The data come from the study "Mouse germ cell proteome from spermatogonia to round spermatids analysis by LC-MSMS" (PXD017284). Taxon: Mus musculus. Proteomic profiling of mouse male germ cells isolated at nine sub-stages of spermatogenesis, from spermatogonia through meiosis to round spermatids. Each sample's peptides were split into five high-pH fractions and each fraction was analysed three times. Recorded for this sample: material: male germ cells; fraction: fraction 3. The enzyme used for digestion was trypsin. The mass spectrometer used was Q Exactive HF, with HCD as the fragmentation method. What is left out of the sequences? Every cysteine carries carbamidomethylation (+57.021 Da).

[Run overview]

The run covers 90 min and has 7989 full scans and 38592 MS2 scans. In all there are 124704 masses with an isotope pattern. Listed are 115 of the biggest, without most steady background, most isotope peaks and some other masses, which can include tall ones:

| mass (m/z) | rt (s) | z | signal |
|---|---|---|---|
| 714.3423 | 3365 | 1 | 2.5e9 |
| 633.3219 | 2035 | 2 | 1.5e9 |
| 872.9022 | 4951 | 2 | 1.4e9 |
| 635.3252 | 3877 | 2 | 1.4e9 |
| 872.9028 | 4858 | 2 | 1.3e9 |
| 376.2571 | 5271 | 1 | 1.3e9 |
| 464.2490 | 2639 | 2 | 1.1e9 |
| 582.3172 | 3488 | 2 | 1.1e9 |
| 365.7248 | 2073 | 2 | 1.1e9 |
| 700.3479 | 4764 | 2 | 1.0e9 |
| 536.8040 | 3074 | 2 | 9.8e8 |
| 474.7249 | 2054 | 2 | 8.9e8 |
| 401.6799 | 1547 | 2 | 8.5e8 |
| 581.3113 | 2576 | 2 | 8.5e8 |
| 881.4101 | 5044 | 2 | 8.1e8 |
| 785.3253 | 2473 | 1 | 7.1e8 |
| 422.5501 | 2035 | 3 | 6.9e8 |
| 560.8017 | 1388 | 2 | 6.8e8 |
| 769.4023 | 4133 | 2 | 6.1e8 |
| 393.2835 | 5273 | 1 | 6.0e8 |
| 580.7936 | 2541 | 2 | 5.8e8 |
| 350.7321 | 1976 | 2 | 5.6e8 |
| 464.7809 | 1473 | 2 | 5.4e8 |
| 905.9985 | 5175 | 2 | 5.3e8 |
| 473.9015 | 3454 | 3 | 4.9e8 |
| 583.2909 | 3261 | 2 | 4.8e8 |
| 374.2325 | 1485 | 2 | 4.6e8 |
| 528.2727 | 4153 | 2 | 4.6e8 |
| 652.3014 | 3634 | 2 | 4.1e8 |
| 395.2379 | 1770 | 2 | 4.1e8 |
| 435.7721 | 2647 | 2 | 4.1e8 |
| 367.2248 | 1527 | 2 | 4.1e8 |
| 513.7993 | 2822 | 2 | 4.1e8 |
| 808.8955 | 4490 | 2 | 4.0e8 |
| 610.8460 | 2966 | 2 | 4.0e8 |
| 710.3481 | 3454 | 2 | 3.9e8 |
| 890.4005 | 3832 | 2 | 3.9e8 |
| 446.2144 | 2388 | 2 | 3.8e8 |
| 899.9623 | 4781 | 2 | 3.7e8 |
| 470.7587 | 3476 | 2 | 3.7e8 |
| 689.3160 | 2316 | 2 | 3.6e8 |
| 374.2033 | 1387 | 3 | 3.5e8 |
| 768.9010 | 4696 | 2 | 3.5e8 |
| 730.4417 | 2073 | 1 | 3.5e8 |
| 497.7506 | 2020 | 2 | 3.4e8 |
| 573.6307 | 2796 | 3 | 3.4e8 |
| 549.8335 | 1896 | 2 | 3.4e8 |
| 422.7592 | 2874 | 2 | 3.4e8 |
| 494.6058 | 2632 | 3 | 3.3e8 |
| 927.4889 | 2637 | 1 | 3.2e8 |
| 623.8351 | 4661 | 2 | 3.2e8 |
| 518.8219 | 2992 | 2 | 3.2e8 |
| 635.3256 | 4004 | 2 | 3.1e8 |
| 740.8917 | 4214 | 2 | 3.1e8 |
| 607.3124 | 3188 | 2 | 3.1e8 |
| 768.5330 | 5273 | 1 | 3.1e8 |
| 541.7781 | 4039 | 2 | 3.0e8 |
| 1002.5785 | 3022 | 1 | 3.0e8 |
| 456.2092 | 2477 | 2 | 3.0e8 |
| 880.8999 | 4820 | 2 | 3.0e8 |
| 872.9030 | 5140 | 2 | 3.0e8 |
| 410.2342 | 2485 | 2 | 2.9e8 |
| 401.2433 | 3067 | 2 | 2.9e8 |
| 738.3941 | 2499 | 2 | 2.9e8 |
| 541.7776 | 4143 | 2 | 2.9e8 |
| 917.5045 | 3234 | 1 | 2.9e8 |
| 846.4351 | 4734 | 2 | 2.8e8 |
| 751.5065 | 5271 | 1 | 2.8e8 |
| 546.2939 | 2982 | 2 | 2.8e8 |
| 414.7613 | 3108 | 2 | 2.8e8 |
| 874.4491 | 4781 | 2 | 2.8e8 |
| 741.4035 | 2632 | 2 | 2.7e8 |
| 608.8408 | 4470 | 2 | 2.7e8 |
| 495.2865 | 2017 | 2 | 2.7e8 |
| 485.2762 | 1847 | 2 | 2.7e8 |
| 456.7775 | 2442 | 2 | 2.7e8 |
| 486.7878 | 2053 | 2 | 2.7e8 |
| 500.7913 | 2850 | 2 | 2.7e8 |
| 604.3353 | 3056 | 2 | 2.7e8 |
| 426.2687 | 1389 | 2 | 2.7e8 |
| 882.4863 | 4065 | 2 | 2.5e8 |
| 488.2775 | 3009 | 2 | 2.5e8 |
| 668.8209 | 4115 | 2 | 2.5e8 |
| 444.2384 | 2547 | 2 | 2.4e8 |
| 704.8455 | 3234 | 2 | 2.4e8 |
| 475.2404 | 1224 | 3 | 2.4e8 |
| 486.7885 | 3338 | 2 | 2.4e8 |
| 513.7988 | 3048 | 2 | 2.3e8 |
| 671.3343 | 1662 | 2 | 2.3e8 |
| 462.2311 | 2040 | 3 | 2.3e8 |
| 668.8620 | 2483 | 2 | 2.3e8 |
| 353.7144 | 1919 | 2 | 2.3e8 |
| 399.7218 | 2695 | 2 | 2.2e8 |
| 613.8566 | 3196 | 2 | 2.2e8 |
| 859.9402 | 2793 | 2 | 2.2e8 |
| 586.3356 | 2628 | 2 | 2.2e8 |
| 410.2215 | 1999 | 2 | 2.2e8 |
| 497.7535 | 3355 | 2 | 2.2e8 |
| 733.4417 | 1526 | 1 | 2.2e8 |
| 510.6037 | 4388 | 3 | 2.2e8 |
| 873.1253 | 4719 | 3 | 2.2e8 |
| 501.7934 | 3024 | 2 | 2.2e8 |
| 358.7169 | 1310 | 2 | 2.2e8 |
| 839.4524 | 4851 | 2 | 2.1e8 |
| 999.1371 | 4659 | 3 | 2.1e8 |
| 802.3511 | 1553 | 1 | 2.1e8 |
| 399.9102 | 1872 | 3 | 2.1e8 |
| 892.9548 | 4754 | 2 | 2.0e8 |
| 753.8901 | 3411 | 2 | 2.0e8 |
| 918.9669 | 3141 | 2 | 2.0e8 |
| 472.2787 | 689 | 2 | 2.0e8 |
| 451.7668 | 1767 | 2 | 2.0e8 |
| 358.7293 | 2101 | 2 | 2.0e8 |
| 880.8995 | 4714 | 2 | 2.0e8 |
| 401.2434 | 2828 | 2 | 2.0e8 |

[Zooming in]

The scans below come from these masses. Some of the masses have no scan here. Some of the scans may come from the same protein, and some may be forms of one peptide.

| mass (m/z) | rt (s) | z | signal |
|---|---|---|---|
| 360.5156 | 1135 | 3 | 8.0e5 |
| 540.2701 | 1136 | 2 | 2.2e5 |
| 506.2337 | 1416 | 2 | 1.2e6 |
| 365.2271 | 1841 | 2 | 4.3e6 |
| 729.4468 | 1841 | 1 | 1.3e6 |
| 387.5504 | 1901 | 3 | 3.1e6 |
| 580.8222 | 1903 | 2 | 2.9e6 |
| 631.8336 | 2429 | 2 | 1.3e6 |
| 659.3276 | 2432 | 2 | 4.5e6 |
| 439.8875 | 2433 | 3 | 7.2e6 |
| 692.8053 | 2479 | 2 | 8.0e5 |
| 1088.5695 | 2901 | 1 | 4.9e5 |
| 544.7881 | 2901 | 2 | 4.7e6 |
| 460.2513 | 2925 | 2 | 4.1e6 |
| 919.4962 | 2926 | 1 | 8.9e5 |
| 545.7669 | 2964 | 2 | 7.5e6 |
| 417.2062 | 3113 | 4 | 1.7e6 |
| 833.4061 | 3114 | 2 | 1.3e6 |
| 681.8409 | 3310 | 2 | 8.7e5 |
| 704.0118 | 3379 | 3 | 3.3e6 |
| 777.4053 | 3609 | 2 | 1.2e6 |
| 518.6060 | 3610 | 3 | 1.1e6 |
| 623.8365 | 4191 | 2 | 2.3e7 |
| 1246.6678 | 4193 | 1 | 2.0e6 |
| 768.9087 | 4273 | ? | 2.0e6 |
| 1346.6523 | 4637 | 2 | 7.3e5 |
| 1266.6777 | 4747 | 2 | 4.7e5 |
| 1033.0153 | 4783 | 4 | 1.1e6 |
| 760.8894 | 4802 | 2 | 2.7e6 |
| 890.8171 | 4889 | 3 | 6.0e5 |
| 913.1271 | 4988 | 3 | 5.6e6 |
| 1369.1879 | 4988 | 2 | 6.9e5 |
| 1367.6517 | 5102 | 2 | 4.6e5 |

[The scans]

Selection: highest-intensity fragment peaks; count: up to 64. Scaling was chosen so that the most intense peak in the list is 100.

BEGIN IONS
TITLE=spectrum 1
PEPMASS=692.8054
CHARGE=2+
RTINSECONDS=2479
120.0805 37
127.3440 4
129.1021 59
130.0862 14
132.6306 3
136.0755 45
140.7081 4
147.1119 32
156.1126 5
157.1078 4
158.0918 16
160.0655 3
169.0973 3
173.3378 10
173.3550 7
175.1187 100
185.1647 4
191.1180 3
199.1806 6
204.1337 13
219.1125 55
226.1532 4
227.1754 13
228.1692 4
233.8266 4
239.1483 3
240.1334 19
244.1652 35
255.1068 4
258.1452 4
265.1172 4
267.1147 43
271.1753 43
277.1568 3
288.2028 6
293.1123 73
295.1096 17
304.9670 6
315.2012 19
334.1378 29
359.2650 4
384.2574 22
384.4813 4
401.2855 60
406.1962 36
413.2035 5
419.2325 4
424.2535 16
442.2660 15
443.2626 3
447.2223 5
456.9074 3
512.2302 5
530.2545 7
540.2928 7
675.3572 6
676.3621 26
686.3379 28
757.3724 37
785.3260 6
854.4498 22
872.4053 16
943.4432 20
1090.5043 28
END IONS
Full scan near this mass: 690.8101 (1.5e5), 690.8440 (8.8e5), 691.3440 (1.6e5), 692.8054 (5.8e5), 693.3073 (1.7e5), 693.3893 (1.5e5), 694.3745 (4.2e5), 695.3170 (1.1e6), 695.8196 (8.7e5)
Assigned peaks:
immonium F	120.0805
immonium Y	136.0755
y1-H2O	157.1078
y1-NH3	158.0918
y1	175.1187
a2	267.1147
b2	295.1096
FAD internal	334.1378
y5	686.3379
y6	757.3724
y7	872.4053
y8	943.4432
y9	1090.5043
Peptide: YMFADAPNHYR - 99%
Protein: TBC1 domain family, member 22B (Tbc1d22b, Q80VE5)

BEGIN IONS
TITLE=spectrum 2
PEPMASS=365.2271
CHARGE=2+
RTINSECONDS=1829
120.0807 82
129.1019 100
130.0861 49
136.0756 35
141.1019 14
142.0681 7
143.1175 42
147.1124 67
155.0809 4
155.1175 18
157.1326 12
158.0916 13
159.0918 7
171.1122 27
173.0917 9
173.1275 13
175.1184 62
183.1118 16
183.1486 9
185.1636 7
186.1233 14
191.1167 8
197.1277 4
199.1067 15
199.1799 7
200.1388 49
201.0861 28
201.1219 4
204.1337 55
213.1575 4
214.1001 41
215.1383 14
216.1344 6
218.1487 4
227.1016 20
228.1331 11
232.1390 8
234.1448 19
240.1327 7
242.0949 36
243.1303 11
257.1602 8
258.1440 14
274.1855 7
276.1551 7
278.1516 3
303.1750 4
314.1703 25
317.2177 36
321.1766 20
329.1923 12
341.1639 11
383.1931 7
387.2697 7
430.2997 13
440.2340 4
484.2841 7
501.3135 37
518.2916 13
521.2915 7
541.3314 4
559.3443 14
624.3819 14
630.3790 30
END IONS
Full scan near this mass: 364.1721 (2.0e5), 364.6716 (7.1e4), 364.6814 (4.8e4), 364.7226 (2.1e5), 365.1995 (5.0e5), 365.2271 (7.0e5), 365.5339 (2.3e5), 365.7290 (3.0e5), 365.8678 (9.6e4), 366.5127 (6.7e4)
Assigned peaks:
y1-H2O	129.1019
y1-NH3	130.0861
a2	143.1175
y1	147.1124
b2	171.1122
y2-H2O	186.1233
y2	204.1337
AEL internal	314.1703
y3	317.2177
y4	430.2997
y5-H2O	541.3314
y5	559.3443
y6	630.3790
Peptide: VAELLGK - 99%
Protein: Tudor domain-containing protein 7 (Tdrd7, Q8K1H1)

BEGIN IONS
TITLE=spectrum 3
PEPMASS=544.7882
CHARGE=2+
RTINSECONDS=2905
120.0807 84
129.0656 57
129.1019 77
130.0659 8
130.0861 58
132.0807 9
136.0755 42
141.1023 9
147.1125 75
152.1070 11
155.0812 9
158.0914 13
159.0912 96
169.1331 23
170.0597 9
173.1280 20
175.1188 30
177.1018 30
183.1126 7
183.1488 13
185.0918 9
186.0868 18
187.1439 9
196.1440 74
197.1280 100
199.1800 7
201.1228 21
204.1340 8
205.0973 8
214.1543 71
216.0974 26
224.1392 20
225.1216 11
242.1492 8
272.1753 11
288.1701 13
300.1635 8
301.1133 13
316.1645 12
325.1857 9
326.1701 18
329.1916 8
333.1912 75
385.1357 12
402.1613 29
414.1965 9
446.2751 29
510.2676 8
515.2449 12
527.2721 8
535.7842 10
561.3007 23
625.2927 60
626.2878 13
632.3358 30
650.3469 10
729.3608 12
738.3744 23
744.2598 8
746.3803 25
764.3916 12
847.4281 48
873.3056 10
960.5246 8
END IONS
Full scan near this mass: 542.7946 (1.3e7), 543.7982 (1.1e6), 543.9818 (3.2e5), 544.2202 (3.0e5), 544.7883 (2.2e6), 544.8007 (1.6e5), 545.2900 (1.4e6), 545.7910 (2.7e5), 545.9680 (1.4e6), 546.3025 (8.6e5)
Assigned peaks:
y1-H2O	129.1019
y1-NH3	130.0861
y1	147.1125
NA-CO internal	158.0914
immonium W	159.0912
NA internal	186.0868
a2	214.1543
TN internal	216.0974
b2-H2O	224.1392
b2-NH3	225.1216
b2	242.1492
NAD internal	301.1133
y2-NH3	316.1645
b3-H2O	325.1857
b3-NH3	326.1701
y2	333.1912
TNAD internal	402.1613
NADL internal	414.1965
y3	446.2751
b5-H2O	510.2676
prec-H2O++	535.7842
y4	561.3007
b6-H2O	625.2927
y5	632.3358
y6-NH3	729.3608
b7-H2O	738.3744
y6	746.3803
y7	847.4281
Peptide: QITNADLWK - 99%
Protein: Tudor domain-containing protein 7 (Tdrd7, Q8K1H1)

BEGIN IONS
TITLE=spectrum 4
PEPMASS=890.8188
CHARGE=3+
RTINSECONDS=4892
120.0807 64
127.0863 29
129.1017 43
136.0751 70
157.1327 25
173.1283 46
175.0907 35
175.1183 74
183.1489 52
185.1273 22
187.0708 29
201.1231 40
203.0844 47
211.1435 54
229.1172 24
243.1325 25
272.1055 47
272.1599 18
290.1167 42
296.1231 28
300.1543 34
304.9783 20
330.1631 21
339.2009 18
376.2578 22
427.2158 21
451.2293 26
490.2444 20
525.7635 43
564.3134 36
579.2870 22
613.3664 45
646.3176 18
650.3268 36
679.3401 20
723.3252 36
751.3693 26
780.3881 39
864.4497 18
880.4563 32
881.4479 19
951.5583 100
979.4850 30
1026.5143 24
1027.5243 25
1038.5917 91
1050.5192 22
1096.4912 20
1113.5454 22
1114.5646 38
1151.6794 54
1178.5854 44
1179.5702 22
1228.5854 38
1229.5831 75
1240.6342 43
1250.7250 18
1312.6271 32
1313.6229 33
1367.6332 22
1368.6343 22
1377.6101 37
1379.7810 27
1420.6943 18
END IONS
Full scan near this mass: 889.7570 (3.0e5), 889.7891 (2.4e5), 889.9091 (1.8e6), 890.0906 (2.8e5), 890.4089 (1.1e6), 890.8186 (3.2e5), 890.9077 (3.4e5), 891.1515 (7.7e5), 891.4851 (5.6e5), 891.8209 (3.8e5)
Assigned peaks:
y1	175.1183
LDA internal	300.1543
TLD internal	330.1631
PLQ internal	339.2009
b9++	490.2444
b10++	525.7635
b5	579.2870
y5	613.3664
b6	650.3268
b7	751.3693
b8	864.4497
y8	951.5583
b9	979.4850
y9	1038.5917
b10	1050.5192
y10	1151.6794
b11	1178.5854
y11	1250.7250
y12	1379.7810
b13	1420.6943
Peptide: HQELAATLDAQIEVLSPLQPVLER - 99%
Protein: HAUS augmin-like complex subunit 8 (Haus8, Q99L00)

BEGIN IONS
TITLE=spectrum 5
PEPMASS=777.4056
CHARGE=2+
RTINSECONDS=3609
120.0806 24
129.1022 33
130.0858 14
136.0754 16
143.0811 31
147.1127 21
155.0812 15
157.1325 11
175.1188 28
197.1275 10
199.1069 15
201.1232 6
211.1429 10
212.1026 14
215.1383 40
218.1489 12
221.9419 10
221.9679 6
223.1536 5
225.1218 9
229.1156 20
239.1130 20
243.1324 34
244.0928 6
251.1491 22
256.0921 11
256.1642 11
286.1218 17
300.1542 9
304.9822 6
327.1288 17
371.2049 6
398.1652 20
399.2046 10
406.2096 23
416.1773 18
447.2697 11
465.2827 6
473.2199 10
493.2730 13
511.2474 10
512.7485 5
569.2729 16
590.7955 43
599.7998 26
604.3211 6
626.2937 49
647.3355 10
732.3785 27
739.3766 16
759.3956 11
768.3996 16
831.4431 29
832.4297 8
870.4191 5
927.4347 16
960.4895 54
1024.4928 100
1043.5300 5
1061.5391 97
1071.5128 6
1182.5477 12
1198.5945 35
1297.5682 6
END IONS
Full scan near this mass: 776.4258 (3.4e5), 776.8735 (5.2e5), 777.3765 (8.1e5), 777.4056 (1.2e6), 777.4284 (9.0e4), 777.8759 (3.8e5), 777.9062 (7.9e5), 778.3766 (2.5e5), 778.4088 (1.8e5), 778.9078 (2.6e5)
Assigned peaks:
y1	175.1188
a2	215.1383
b2-H2O	225.1218
b2	243.1324
a4	465.2827
b4	493.2730
y10-H2O++	590.7955
y10++	599.7998
y5	604.3211
y11-H2O++	647.3355
y6	732.3785
prec-H2O++	768.3996
y7	831.4431
y8	960.4895
y9-H2O	1043.5300
y9	1061.5391
y10	1198.5945
Peptide: ELLHTEVQNLMAR - 99%
Protein: Serine/threonine-protein kinase ULK3 (Ulk3, Q3U3Q1)

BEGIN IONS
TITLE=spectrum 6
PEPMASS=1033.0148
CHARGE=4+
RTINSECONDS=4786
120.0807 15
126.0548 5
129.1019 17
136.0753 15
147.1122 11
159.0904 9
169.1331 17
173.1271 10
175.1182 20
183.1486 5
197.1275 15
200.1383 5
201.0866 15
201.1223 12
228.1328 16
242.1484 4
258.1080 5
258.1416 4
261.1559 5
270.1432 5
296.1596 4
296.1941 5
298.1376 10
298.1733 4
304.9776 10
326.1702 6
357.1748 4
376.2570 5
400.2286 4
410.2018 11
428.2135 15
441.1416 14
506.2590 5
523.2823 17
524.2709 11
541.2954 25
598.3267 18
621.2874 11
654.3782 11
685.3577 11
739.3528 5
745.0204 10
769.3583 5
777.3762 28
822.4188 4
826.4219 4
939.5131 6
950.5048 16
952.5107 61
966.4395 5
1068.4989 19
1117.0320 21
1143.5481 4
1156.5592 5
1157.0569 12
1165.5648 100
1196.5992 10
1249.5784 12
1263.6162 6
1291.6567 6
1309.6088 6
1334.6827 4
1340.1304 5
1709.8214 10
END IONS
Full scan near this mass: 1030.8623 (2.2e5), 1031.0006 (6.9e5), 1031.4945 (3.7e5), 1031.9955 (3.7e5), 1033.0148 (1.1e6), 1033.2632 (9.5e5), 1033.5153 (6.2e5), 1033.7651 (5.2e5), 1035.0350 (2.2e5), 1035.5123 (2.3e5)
Assigned peaks:
immonium W	159.0904
PV-CO internal	169.1331
IS-CO internal	173.1271
y1	175.1182
PV internal	197.1275
LN-CO internal	200.1383
b2	201.0866
IS internal	201.1223
LN internal	228.1328
LQ internal	242.1484
b3-H2O	296.1596
TPV internal	298.1733
y3	400.2286
b4-H2O	410.2018
b4	428.2135
PPPVD internal	506.2590
b5-H2O	523.2823
b5-NH3	524.2709
b5	541.2954
y5	598.3267
PPPVDD internal	621.2874
b6	654.3782
y6	685.3577
y20+++	745.0204
y21+++	777.3762
y7	822.4188
b8	826.4219
b9	939.5131
y19++	1068.4989
y20++	1117.0320
y21-H2O++	1156.5592
y21-NH3++	1157.0569
y21++	1165.5648
y34+++	1196.5992
y23++	1263.6162
y12	1309.6088
y15	1709.8214
Peptide: EALNIIGDISTSTVSTPVPPPVDDTWLQNTSGHSPTPQR as its M+1 isotope - 90%
Protein: Dynamin-2 (Dnm2, P39054)

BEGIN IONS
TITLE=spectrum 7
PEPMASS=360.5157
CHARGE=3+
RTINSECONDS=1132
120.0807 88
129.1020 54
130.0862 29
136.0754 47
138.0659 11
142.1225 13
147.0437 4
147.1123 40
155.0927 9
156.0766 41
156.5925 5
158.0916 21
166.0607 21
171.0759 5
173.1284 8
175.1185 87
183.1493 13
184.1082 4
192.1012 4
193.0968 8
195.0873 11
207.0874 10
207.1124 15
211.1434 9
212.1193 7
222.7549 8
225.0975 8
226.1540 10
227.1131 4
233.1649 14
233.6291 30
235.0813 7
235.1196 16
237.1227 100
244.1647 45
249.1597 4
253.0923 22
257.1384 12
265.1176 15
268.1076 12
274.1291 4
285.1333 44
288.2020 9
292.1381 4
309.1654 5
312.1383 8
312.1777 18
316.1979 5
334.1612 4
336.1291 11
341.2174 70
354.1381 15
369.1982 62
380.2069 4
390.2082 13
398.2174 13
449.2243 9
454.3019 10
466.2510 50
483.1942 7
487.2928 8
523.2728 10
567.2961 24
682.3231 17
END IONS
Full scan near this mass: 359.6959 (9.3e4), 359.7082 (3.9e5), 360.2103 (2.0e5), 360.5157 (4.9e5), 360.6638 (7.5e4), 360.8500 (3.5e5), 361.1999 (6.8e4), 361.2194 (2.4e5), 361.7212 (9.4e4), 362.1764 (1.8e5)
Assigned peaks:
immonium F	120.0807
y2++	156.5925
y1-NH3	158.0916
y1	175.1185
a2	233.1649
y4++	233.6291
PGH internal	292.1381
y2	312.1777
HN[Deamidated]T-H2O internal	336.1291
HN[Deamidated]T internal	354.1381
y3	369.1982
b3-H2O	380.2069
b3	398.2174
y4-NH3	449.2243
y4	466.2510
y5	567.2961
y6	682.3231
Peptide: LFHN[Deamidated]TPGHR - 99%
Protein: Transducin beta-like protein 2 (Tbl2, Q9R099)

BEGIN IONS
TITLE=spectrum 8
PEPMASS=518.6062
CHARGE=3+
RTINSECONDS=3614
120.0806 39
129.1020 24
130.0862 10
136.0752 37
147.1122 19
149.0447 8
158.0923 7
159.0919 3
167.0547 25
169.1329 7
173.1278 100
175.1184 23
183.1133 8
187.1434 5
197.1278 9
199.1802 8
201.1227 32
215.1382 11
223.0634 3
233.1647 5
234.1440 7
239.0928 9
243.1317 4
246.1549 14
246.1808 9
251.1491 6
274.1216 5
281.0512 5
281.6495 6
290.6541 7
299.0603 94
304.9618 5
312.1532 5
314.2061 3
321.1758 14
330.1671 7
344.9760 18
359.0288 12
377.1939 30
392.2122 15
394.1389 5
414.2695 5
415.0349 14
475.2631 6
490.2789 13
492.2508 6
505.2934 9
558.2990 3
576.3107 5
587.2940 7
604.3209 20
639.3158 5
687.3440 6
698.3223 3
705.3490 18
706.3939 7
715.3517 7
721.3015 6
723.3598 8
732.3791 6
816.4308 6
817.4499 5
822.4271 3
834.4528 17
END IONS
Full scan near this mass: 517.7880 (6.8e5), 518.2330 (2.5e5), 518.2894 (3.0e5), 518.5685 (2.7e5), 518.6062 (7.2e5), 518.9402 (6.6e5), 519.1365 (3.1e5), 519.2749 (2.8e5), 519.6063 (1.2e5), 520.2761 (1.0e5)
Same neutral mass as scan 5, in a different charge state and at about the same time. Recurring here: scan 5's b2, y1, y5 and y6.
Assigned peaks:
y1-NH3	158.0923
y1	175.1184
a2	215.1382
b2	243.1317
y2	246.1549
y3	377.1939
b4-H2O	475.2631
y4	490.2789
b5-H2O	576.3107
y5-NH3	587.2940
y5	604.3209
b6-H2O	705.3490
y6-NH3	715.3517
b6	723.3598
y6	732.3791
b7	822.4271
Peptide: ELLHTEVQNLMAR - 99%
Protein: Serine/threonine-protein kinase ULK3 (Ulk3, Q3U3Q1)
Likely interfering peptide: SLESLLASSK, charge 2, m/z 517.79; its peaks: y1 147.1122, b2 201.1227, y2 234.1440, y3 321.1758, b3 330.1671, y4 392.2122, y5 505.2934, y8 834.4528

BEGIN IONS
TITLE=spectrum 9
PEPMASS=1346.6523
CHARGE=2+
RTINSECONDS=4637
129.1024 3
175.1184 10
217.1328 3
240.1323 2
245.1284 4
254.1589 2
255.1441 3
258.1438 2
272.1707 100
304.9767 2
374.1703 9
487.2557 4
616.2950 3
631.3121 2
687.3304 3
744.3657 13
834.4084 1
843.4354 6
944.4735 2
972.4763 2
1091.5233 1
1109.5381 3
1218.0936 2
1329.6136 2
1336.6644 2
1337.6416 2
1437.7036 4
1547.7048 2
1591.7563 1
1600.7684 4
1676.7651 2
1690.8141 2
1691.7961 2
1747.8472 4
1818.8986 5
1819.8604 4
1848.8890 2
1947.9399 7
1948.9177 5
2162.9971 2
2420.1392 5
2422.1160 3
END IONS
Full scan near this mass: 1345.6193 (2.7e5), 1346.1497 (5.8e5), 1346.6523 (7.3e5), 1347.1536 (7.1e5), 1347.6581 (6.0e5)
Assigned peaks:
y1	175.1184
PF-CO internal	217.1328
b2-H2O	240.1323
PF internal	245.1284
y2-H2O	254.1589
y2-NH3	255.1441
b2	258.1438
y2	272.1707
EPF internal	374.1703
PFEL internal	487.2557
PFELE internal	616.2950
b5	631.3121
PFELEA internal	687.3304
y6	744.3657
y7	843.4354
b8	944.4735
y8	972.4763
b9	1091.5233
y9	1109.5381
y11	1336.6644
prec-NH3++	1337.6416
y12	1437.7036
y13	1600.7684
y14	1747.8472
y15	1818.8986
b15	1848.8890
b16	1947.9399
b20	2420.1392
Peptide: KEPFELEAFYTNLHEVPYPDPR as its M+1 isotope - 99%
Protein: Heat shock 70 kDa protein 4L (Hspa4l, P48722)

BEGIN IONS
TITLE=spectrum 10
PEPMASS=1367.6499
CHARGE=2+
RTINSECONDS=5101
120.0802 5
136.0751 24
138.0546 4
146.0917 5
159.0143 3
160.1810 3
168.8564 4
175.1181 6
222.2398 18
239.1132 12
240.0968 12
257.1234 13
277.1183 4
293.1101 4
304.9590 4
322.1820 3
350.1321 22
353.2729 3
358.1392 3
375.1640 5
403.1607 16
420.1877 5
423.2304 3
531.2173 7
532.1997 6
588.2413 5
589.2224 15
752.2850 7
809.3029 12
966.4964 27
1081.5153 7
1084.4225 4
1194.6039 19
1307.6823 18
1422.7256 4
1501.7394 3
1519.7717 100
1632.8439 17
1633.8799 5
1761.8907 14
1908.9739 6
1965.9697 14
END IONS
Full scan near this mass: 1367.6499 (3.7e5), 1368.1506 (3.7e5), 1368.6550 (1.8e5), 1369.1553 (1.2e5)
Assigned peaks:
immonium F	120.0802
immonium Y	136.0751
y1	175.1181
b2-H2O	239.1132
b2-NH3	240.0968
b2	257.1234
FE internal	277.1183
YE internal	293.1101
y2	322.1820
YEG internal	350.1321
b3-NH3	403.1607
b3	420.1877
y3	423.2304
b4-H2O	531.2173
b4-NH3	532.1997
b5-H2O	588.2413
b5-NH3	589.2224
b6-NH3	752.2850
b7-NH3	809.3029
y8	966.4964
y9	1081.5153
b9-H2O	1084.4225
y10	1194.6039
y11	1307.6823
y12	1422.7256
y13-H2O	1501.7394
y13	1519.7717
y14	1632.8439
y15	1761.8907
y16	1908.9739
y17	1965.9697
Peptide: QQYEGYGFEIPDILDSNTLQTFR - 99%
Protein: Translation machinery-associated protein 16 (Tma16, Q9CR02)

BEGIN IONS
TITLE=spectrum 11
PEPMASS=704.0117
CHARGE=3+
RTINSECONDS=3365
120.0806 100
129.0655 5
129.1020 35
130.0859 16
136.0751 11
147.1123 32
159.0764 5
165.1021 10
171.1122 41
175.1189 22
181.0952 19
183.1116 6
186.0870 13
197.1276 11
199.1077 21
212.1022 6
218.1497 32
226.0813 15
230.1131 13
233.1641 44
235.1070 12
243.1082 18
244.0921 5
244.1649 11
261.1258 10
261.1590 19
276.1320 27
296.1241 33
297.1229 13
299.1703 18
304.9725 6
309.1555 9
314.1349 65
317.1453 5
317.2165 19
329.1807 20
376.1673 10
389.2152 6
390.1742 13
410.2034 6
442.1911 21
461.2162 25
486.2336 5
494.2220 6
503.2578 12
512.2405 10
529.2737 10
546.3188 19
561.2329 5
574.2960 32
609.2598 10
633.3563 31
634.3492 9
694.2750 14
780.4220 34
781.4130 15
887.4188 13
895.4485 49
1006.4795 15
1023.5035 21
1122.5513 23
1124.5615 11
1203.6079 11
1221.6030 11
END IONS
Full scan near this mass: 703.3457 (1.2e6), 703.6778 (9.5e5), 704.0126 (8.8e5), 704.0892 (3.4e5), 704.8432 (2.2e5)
Assigned peaks: none made
Peptide: no confident match

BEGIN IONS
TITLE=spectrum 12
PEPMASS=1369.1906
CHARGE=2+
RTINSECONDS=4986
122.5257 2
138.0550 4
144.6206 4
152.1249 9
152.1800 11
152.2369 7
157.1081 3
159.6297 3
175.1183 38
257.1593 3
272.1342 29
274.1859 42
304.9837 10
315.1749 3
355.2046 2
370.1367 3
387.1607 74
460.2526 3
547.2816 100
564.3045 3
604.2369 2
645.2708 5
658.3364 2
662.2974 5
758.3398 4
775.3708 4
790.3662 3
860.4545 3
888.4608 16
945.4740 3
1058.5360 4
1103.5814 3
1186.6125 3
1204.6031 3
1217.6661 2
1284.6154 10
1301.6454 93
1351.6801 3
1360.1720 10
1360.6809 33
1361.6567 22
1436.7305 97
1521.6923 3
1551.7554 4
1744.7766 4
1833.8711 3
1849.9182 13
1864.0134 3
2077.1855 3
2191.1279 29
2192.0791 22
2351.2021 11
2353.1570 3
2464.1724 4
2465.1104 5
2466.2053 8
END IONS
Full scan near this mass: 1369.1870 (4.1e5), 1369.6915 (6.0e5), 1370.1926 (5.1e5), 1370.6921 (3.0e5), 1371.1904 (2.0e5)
Assigned peaks:
y1-H2O	157.1081
y1	175.1183
y2-NH3	257.1593
b2	272.1342
y2	274.1859
b3-NH3	370.1367
b3	387.1607
y4	460.2526
y5	547.2816
b6-NH3	758.3398
b6	775.3708
y7	790.3662
a7	860.4545
b7	888.4608
b8	945.4740
b10	1186.6125
b11-NH3	1284.6154
b11	1301.6454
prec-H2O++	1360.1720
prec-NH3++	1360.6809
y13	1436.7305
y14	1551.7554
y17	1849.9182
y21	2351.2021
b22	2464.1724
Peptide: RN[Deamidated]DFQLIGIQDGYLSLLQDSGEVR - 99%
Protein: Eukaryotic translation initiation factor 5A-1 (Eif5a, P63242)

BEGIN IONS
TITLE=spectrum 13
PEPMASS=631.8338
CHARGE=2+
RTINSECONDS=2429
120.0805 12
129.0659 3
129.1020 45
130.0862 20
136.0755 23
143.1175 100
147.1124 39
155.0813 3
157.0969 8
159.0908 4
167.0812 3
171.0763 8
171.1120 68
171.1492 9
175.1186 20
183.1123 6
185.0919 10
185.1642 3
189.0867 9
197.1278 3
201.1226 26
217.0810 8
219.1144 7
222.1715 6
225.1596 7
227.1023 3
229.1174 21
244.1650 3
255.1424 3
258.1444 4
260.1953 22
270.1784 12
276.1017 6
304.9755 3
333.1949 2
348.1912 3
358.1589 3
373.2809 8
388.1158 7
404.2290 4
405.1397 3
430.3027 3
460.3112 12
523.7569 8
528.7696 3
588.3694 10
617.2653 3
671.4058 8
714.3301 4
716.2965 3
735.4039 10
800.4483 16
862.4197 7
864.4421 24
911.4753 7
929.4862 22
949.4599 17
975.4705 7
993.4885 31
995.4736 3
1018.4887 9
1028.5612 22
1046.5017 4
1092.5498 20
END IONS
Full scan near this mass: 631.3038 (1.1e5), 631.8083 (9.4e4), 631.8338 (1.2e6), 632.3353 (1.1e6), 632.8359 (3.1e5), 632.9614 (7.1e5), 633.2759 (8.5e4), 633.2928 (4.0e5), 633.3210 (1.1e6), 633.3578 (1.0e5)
Assigned peaks:
y1-H2O	129.1020
y1-NH3	130.0862
a2	143.1175
y1	147.1124
b2	171.1120
SL-H2O internal	183.1123
SL internal	201.1226
VE internal	229.1174
y2	260.1953
b3	270.1784
M[Oxidation]Q internal	276.1017
VEE internal	358.1589
y3	373.2809
EM[Oxidation]Q internal	405.1397
y4	460.3112
y5	588.3694
y6-CH4SO	671.4058
y6	735.4039
y7-CH4SO	800.4483
y7	864.4421
y8-CH4SO	929.4862
y8-H2O	975.4705
y8	993.4885
y9-CH4SO	1028.5612
y9	1092.5498
Peptide: AVVEEM[Oxidation]QSLLK - 99%
Protein: Transducin beta-like protein 2 (Tbl2, Q9R099)

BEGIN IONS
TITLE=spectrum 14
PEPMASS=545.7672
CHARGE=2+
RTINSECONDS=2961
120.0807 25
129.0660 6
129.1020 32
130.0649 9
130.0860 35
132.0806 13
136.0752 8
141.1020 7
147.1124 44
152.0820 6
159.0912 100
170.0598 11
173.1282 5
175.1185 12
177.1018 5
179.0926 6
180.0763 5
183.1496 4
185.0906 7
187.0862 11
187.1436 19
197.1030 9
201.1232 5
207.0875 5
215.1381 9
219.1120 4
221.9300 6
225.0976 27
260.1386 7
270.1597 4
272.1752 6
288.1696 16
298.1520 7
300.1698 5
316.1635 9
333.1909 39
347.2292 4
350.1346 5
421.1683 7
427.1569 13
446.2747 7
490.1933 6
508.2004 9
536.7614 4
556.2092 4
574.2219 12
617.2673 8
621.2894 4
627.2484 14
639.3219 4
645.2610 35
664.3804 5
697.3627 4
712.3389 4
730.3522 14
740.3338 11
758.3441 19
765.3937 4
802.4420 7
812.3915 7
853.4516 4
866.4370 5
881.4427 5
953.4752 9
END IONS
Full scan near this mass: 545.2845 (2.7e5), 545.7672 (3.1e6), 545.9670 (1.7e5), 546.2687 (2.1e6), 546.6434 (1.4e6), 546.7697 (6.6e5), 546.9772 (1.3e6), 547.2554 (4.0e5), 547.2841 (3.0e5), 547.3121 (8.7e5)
Assigned peaks:
immonium F	120.0807
y1-H2O	129.1020
y1-NH3	130.0860
y1	147.1124
immonium W	159.0912
a2	197.1030
b2-H2O	207.0875
FA internal	219.1120
b2	225.0976
LW-CO internal	272.1752
LW internal	300.1698
y2-NH3	316.1635
y2	333.1909
SDF internal	350.1346
SDFA internal	421.1683
b4	427.1569
y3	446.2747
prec-H2O++	536.7614
b5-H2O	556.2092
b5	574.2219
a6	617.2673
b6-H2O	627.2484
b6	645.2610
y5	664.3804
a7	730.3522
b7-H2O	740.3338
b7	758.3441
y7	866.4370
y8	953.4752
Peptide: HSSDFALWK - 99%
Protein: Probable cysteine--tRNA ligase, mitochondrial (Cars2, Q8BYM8)

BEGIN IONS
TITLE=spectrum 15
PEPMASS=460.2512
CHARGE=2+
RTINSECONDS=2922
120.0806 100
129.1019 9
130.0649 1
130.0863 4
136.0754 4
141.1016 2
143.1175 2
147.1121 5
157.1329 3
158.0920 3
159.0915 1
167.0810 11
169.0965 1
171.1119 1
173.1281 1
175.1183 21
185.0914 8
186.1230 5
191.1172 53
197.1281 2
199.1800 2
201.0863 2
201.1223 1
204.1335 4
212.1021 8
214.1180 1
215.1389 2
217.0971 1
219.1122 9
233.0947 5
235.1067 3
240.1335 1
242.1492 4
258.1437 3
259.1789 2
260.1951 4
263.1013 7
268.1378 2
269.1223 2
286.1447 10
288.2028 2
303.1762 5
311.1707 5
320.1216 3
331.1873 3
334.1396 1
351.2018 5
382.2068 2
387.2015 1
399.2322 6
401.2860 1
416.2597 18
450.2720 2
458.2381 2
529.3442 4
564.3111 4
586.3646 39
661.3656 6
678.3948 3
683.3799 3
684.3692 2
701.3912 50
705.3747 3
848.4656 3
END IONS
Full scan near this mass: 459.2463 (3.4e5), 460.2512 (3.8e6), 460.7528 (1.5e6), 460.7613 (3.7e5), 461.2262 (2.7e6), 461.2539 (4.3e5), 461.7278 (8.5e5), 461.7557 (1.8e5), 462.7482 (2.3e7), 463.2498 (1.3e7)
Assigned peaks:
immonium F	120.0806
GI-CO internal	143.1175
y1-NH3	158.0920
GI internal	171.1119
y1	175.1183
a2	191.1172
b2	219.1122
FD-CO internal	235.1067
LQ internal	242.1492
FD internal	263.1013
y2	303.1762
FDG internal	320.1216
b3	334.1396
y6++	351.2018
y3-NH3	399.2322
y3	416.2597
y4	529.3442
y5	586.3646
y6-H2O	683.3799
y6-NH3	684.3692
y6	701.3912
y7	848.4656
Peptide: AFDGILQR - 99%
Protein: RNA-binding protein 44 (Rbm44, Q3V089)

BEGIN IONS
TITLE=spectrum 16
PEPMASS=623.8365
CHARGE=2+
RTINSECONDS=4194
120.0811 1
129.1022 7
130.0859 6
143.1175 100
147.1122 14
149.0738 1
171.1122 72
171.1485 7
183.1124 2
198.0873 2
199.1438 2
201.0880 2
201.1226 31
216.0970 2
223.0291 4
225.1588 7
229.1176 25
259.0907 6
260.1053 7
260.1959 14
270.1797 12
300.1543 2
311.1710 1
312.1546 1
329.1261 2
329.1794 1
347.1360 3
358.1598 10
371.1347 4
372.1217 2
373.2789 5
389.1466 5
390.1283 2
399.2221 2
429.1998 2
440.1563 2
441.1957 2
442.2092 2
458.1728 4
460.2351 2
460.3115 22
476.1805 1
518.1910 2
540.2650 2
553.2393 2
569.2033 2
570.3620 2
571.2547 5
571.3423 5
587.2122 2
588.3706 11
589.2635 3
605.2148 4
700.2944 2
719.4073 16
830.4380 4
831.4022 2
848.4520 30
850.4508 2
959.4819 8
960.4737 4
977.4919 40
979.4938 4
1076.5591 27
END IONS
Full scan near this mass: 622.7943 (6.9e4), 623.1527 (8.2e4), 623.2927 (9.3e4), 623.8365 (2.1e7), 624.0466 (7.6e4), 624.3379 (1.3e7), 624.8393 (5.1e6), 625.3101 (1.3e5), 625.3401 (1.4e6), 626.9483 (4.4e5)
Compared with scan 13, this peptide measures about 15.99 Da lighter. Shared peaks include that scan's b2, b3, y1, y2, y3, y4 and y5. Moved by the same mass: scan 13's y6 to 719.4073, y7 to 848.4520, y8 to 977.4919, y9 to 1076.5591.
Assigned peaks:
y1-H2O	129.1022
y1-NH3	130.0859
a2	143.1175
y1	147.1122
b2	171.1122
VV-CO internal	171.1485
SL-H2O internal	183.1124
QS-H2O internal	198.0873
VV internal	199.1438
SL internal	201.1226
QS internal	216.0970
VE internal	229.1176
EE internal	259.0907
MQ internal	260.1053
y2	260.1959
b3	270.1797
QSL-H2O internal	311.1710
MQS-H2O internal	329.1261
QSL internal	329.1794
MQS internal	347.1360
VEE internal	358.1598
EMQ-H2O internal	371.1347
EEM-H2O internal	372.1217
y3	373.2789
EMQ internal	389.1466
EEM internal	390.1283
b4	399.2221
y4	460.3115
EMQS internal	476.1805
EEMQ internal	518.1910
y5-H2O	570.3620
y5-NH3	571.3423
y5	588.3706
y6	719.4073
y7-H2O	830.4380
y7	848.4520
y8-H2O	959.4819
y8-NH3	960.4737
y8	977.4919
y9	1076.5591
Peptide: AVVEEMQSLLK - 99%
Protein: Transducin beta-like protein 2 (Tbl2, Q9R099)

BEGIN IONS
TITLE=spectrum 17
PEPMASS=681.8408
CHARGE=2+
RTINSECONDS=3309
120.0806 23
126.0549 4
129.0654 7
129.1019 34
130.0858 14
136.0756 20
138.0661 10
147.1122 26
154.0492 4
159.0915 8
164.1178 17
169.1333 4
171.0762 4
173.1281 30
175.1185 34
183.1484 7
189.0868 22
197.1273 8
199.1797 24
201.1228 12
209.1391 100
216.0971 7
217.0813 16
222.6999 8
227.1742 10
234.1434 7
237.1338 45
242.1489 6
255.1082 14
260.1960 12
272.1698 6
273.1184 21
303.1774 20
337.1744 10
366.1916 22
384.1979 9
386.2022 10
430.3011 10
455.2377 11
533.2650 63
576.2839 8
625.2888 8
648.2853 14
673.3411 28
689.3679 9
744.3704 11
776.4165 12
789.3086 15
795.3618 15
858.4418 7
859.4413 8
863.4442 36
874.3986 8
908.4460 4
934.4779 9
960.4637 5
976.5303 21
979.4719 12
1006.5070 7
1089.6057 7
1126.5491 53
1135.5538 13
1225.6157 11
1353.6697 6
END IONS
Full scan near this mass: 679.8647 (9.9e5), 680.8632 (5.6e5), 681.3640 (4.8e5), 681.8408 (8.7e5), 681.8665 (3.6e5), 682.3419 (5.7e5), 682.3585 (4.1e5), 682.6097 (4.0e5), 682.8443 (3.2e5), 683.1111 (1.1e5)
Assigned peaks:
immonium F	120.0806
y1	175.1185
N[Deamidated]T-CO internal	189.0868
a2	209.1391
N[Deamidated]T internal	217.0813
b2	237.1338
y2	303.1774
b3-H2O	366.1916
b3	384.1979
b4	455.2377
y4	533.2650
y5	648.2853
y6	795.3618
y7	908.4460
y8	979.4719
y9	1126.5491
y10	1225.6157
Peptide: HVFAIFN[Deamidated]TEQR - 70% / HVFALFN[Deamidated]TEQR - 25%
The I/L forms fit the peaks equally well.
Protein: Dynamin-2 (Dnm2, P39054) (or a close relative)

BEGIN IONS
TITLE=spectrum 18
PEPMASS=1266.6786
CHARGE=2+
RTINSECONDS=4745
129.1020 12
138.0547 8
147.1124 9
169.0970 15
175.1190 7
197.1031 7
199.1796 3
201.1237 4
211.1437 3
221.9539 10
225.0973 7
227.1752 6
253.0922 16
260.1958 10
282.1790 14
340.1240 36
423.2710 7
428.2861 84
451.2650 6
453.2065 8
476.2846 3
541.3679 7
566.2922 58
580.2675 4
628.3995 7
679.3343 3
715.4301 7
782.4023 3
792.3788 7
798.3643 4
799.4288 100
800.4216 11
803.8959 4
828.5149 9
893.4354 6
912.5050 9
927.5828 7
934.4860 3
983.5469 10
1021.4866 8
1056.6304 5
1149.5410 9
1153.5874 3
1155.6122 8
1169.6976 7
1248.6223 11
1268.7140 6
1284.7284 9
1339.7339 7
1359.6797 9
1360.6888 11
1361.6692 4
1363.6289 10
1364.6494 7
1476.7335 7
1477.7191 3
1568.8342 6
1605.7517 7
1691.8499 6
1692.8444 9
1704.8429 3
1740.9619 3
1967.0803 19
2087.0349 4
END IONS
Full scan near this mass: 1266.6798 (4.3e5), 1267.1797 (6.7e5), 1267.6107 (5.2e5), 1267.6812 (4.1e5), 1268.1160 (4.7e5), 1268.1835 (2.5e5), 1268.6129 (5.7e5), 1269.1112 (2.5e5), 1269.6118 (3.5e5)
Assigned peaks:
y1-H2O	129.1020
y1	147.1124
PA internal	169.0970
SH-CO internal	197.1031
a2	199.1796
LS internal	201.1237
LP internal	211.1437
SH internal	225.0973
b2	227.1752
HD internal	253.0922
y2	260.1958
LPA internal	282.1790
SHD internal	340.1240
a4	423.2710
y4	428.2861
b4	451.2650
LSHD internal	453.2065
y5	541.3679
b5	566.2922
y6	628.3995
y7	715.4301
b7	792.3788
y8	828.5149
b8	893.4354
y9	927.5828
b9	1021.4866
y10	1056.6304
b10	1149.5410
y21++	1153.5874
y11	1169.6976
b11	1248.6223
y12	1284.7284
b12	1363.6289
b13	1476.7335
b14	1605.7517
b15	1704.8429
y16	1740.9619
y18	1967.0803
b19-H2O	2087.0349
Peptide: ILSHDPETQQVDIEVLSSLPALK - 99%
Protein: Coilin (Coil, Q5SU73)
Likely interfering peptide: VNCSDNEFTQALTAAIPPESLTR, charge 2, m/z 1267.61; its peaks: y1 175.1190, y7 799.4288, y8 912.5050, y9 983.5469, y12 1268.7140

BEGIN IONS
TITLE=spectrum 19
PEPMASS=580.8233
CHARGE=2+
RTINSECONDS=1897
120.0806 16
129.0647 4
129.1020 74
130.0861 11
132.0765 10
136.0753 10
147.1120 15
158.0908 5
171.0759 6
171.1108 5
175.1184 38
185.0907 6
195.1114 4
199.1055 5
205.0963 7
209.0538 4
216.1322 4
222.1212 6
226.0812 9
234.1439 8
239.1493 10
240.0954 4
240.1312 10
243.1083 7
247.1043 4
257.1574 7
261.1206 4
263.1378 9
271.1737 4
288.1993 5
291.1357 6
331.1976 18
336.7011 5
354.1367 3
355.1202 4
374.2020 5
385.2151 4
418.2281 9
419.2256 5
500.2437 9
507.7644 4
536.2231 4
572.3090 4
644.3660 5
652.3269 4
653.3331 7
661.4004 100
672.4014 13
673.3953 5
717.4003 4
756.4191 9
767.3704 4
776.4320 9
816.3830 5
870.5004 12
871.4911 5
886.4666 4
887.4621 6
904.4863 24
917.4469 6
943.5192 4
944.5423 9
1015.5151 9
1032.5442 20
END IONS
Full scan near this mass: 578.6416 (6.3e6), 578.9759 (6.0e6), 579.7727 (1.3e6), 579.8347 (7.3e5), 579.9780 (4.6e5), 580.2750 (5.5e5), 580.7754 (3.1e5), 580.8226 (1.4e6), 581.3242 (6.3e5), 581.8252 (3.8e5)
Assigned peaks:
immonium Y	136.0753
y1-NH3	158.0908
y1	175.1184
b2-H2O	239.1493
b2-NH3	240.1312
b2	257.1574
PY internal	261.1206
y2-NH3	271.1737
y2	288.1993
b3	385.2151
b4	500.2437
y8-H2O++	507.7644
prec-NH3++	572.3090
y5	661.4004
y6	776.4320
y7-H2O	886.4666
y7-NH3	887.4621
y7	904.4863
y8-NH3	1015.5151
y8	1032.5442
Peptide: KQQDPYLLR - 99%
Protein: Transducin beta-like protein 2 (Tbl2, Q9R099)

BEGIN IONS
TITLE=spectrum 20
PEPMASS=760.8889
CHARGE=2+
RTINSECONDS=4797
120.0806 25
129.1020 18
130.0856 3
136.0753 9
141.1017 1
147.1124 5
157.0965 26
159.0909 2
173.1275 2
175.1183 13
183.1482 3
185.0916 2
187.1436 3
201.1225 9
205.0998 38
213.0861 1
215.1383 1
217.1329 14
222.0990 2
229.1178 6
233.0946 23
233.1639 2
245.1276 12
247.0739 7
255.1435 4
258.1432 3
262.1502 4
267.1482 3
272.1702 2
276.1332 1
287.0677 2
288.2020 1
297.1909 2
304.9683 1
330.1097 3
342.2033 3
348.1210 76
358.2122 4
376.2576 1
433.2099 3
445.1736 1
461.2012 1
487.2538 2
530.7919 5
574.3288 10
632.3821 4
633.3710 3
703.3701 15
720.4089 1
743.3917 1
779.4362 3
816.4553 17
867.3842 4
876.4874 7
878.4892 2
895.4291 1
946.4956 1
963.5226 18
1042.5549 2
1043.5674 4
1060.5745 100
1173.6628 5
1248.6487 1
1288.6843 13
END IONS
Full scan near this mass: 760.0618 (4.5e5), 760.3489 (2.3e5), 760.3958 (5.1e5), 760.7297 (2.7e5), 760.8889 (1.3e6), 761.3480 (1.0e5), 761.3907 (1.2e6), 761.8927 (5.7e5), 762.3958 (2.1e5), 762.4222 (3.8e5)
Assigned peaks:
immonium F	120.0806
y1	175.1183
DL-CO internal	201.1225
a2	205.0998
PF-CO internal	217.1329
DL internal	229.1178
b2	233.0946
PF internal	245.1276
MD internal	247.0739
y2	288.2020
b3-H2O	330.1097
b3	348.1210
LPF internal	358.2122
a4	433.2099
b4	461.2012
PFLE internal	487.2538
y9++	530.7919
y5	574.3288
y6	703.3701
y7	816.4553
y8-NH3	946.4956
y8	963.5226
y9-H2O	1042.5549
y9	1060.5745
y10	1173.6628
y11	1288.6843
Peptide: TMDLPFLETNALR - 99%
Protein: 1-phosphatidylinositol 4,5-bisphosphate phosphodiesterase gamma-1 (Plcg1, Q62077)

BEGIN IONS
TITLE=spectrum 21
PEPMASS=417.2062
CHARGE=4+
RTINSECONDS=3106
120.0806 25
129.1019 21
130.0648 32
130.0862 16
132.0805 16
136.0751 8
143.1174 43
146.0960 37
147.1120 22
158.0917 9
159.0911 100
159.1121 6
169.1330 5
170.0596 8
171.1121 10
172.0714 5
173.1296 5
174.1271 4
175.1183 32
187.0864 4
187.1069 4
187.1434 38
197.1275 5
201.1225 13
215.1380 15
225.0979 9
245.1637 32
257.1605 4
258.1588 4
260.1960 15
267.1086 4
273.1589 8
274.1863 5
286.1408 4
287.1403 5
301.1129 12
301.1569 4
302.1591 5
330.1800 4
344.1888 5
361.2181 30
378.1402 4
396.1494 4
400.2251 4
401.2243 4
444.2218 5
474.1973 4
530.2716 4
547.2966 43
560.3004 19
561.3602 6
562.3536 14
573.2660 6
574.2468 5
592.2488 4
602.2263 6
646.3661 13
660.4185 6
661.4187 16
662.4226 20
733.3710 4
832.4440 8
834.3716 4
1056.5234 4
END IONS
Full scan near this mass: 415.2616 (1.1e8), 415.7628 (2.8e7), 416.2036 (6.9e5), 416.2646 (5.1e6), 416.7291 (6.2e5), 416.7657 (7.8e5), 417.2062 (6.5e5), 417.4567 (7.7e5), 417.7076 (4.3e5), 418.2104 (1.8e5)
Assigned peaks:
y1-NH3	158.0917
immonium W	159.0911
y1	175.1183
a2	187.1434
b2-H2O	197.1275
b2	215.1380
y2-NH3	257.1605
y2	274.1863
y3-NH3	344.1888
y3	361.2181
EEH-H2O internal	378.1402
EEH internal	396.1494
y4-NH3	530.2716
y4	547.2966
y5	646.3661
y6	832.4440
b7	834.3716
y8	1056.5234
Peptide: TLEEHSHWVWSVR - 99%
Protein: EARP and GARP complex-interacting protein 1 (Eipr1, Q8K0G5)

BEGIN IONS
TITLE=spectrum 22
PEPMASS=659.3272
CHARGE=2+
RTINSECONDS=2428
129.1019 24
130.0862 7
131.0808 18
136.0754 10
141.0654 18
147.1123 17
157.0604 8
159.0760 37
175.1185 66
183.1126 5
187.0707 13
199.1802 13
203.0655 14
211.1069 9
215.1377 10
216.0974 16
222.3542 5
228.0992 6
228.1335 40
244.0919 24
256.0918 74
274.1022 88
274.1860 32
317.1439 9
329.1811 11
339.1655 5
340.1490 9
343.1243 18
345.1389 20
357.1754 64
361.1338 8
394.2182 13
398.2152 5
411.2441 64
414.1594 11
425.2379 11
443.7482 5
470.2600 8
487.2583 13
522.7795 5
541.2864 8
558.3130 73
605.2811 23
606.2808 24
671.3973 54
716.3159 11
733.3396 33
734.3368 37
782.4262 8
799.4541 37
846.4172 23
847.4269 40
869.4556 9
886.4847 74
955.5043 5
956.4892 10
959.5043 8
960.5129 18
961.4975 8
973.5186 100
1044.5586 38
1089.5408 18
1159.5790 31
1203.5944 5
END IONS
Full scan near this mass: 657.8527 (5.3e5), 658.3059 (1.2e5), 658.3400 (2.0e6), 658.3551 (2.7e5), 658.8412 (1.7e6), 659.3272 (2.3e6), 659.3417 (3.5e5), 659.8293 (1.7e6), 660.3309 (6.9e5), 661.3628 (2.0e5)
Assigned peaks:
a2	131.0808
b2-H2O	141.0654
b2	159.0760
y1	175.1185
DA internal	187.0707
SD internal	203.0655
SQ internal	216.0974
b3-H2O	256.0918
b3	274.1022
y2	274.1860
a4	317.1439
SQL internal	329.1811
b4	345.1389
SDAS internal	361.1338
y3-NH3	394.2182
LFH internal	398.2152
y3	411.2441
b5-H2O	414.1594
y7++	443.7482
y8++	487.2583
y9++	522.7795
y4-NH3	541.2864
y4	558.3130
y5	671.3973
y6-NH3	782.4262
y6	799.4541
y7-NH3	869.4556
y7	886.4847
y8-H2O	955.5043
y8-NH3	956.4892
y8	973.5186
y9	1044.5586
y10	1159.5790
Peptide: ASDASSQLFHVR - 99%
Protein: 1-phosphatidylinositol 4,5-bisphosphate phosphodiesterase gamma-1 (Plcg1, Q62077)

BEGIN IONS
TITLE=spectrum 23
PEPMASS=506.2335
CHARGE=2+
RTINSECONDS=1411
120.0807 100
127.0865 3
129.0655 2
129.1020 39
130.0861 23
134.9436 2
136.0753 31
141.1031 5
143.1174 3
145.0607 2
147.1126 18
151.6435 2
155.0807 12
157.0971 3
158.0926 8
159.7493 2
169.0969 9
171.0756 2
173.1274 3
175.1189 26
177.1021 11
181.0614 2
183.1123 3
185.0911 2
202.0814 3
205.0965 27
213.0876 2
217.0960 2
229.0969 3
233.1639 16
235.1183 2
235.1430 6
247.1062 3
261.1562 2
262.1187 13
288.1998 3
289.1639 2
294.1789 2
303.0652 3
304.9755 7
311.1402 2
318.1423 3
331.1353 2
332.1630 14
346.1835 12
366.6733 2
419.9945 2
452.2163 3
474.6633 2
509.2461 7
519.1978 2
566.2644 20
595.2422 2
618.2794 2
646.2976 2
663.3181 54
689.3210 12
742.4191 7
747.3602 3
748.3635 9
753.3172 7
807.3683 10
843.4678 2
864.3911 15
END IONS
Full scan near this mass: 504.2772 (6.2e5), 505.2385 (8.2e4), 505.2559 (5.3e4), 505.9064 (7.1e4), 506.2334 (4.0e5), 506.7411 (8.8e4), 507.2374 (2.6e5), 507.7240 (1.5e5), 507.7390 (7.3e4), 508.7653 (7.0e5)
Assigned peaks: none made
Peptide: unassigned

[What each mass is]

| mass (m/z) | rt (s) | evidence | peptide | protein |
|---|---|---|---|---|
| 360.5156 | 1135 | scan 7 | LFHN[Deamidated]TPGHR | Tbl2 |
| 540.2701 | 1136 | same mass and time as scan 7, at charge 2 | LFHN[Deamidated]TPGHR | Tbl2 |
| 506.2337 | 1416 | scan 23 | no label | - |
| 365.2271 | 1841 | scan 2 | VAELLGK | Tdrd7 |
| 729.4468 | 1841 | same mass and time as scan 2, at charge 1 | VAELLGK | Tdrd7 |
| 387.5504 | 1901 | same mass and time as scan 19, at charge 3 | KQQDPYLLR | Tbl2 |
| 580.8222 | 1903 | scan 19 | KQQDPYLLR | Tbl2 |
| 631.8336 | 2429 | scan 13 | AVVEEM[Oxidation]QSLLK | Tbl2 |
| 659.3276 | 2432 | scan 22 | ASDASSQLFHVR | Plcg1 |
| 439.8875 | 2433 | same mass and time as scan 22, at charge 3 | ASDASSQLFHVR | Plcg1 |
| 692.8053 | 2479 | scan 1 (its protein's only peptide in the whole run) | YMFADAPNHYR | Tbc1d22b (rests on one peptide) |
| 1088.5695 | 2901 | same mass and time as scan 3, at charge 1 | QITNADLWK | Tdrd7 |
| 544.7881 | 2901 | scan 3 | QITNADLWK | Tdrd7 |
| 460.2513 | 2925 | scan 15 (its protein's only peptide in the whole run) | AFDGILQR | Rbm44 (rests on one peptide) |
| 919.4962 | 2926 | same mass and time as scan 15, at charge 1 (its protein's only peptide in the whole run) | AFDGILQR | Rbm44 (rests on one peptide) |
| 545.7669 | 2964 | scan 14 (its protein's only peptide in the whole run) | HSSDFALWK | Cars2 (rests on one peptide) |
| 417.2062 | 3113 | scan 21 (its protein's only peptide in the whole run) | TLEEHSHWVWSVR | Eipr1 (rests on one peptide) |
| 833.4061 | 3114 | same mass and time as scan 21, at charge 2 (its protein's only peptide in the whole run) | TLEEHSHWVWSVR | Eipr1 (rests on one peptide) |
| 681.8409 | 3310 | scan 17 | HVFAIFN[Deamidated]TEQR (I or L uncertain) | Dnm2 (or a close relative) |
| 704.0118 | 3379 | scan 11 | no label | - |
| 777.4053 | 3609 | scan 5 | ELLHTEVQNLMAR | Ulk3 |
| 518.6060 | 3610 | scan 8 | ELLHTEVQNLMAR | Ulk3 |
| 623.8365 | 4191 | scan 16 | AVVEEMQSLLK | Tbl2 |
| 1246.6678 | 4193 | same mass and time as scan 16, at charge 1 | AVVEEMQSLLK | Tbl2 |
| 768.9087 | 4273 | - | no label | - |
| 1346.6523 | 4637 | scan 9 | KEPFELEAFYTNLHEVPYPDPR as its M+1 isotope | Hspa4l |
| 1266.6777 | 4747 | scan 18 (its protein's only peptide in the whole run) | ILSHDPETQQVDIEVLSSLPALK | Coil (rests on one peptide) |
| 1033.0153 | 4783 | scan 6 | EALNIIGDISTSTVSTPVPPPVDDTWLQNTSGHSPTPQR as its M+1 isotope | Dnm2 |
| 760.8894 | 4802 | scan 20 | TMDLPFLETNALR | Plcg1 |
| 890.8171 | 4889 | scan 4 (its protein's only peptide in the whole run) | HQELAATLDAQIEVLSPLQPVLER | Haus8 (rests on one peptide) |
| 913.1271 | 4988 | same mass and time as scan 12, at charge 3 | RN[Deamidated]DFQLIGIQDGYLSLLQDSGEVR | Eif5a |
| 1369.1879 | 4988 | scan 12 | RN[Deamidated]DFQLIGIQDGYLSLLQDSGEVR | Eif5a |
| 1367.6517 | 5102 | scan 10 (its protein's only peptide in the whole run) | QQYEGYGFEIPDILDSNTLQTFR | Tma16 (rests on one peptide) |

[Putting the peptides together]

- Scans 2 and 3: 2 peptides of Tudor domain-containing protein 7 (Tdrd7, Q8K1H1). These scans cover residues 333-339 and 823-831 of its 1086 residues.
- Scans 6 and 17: 2 peptides of Dynamin-2 (Dnm2, P39054). These scans cover residues 584-594 and 731-769 of its 870 residues. 1 of the peptides could also come from a close relative.
- Scans 7, 13, 16 and 19: 3 peptides of Transducin beta-like protein 2 (Tbl2, Q9R099). These scans cover residues 310-318 and 393-412 of its 442 residues.
- Scans 20 and 22: 2 peptides of 1-phosphatidylinositol 4,5-bisphosphate phosphodiesterase gamma-1 (Plcg1, Q62077). These scans cover residues 227-239 and 1232-1243 of its 1302 residues.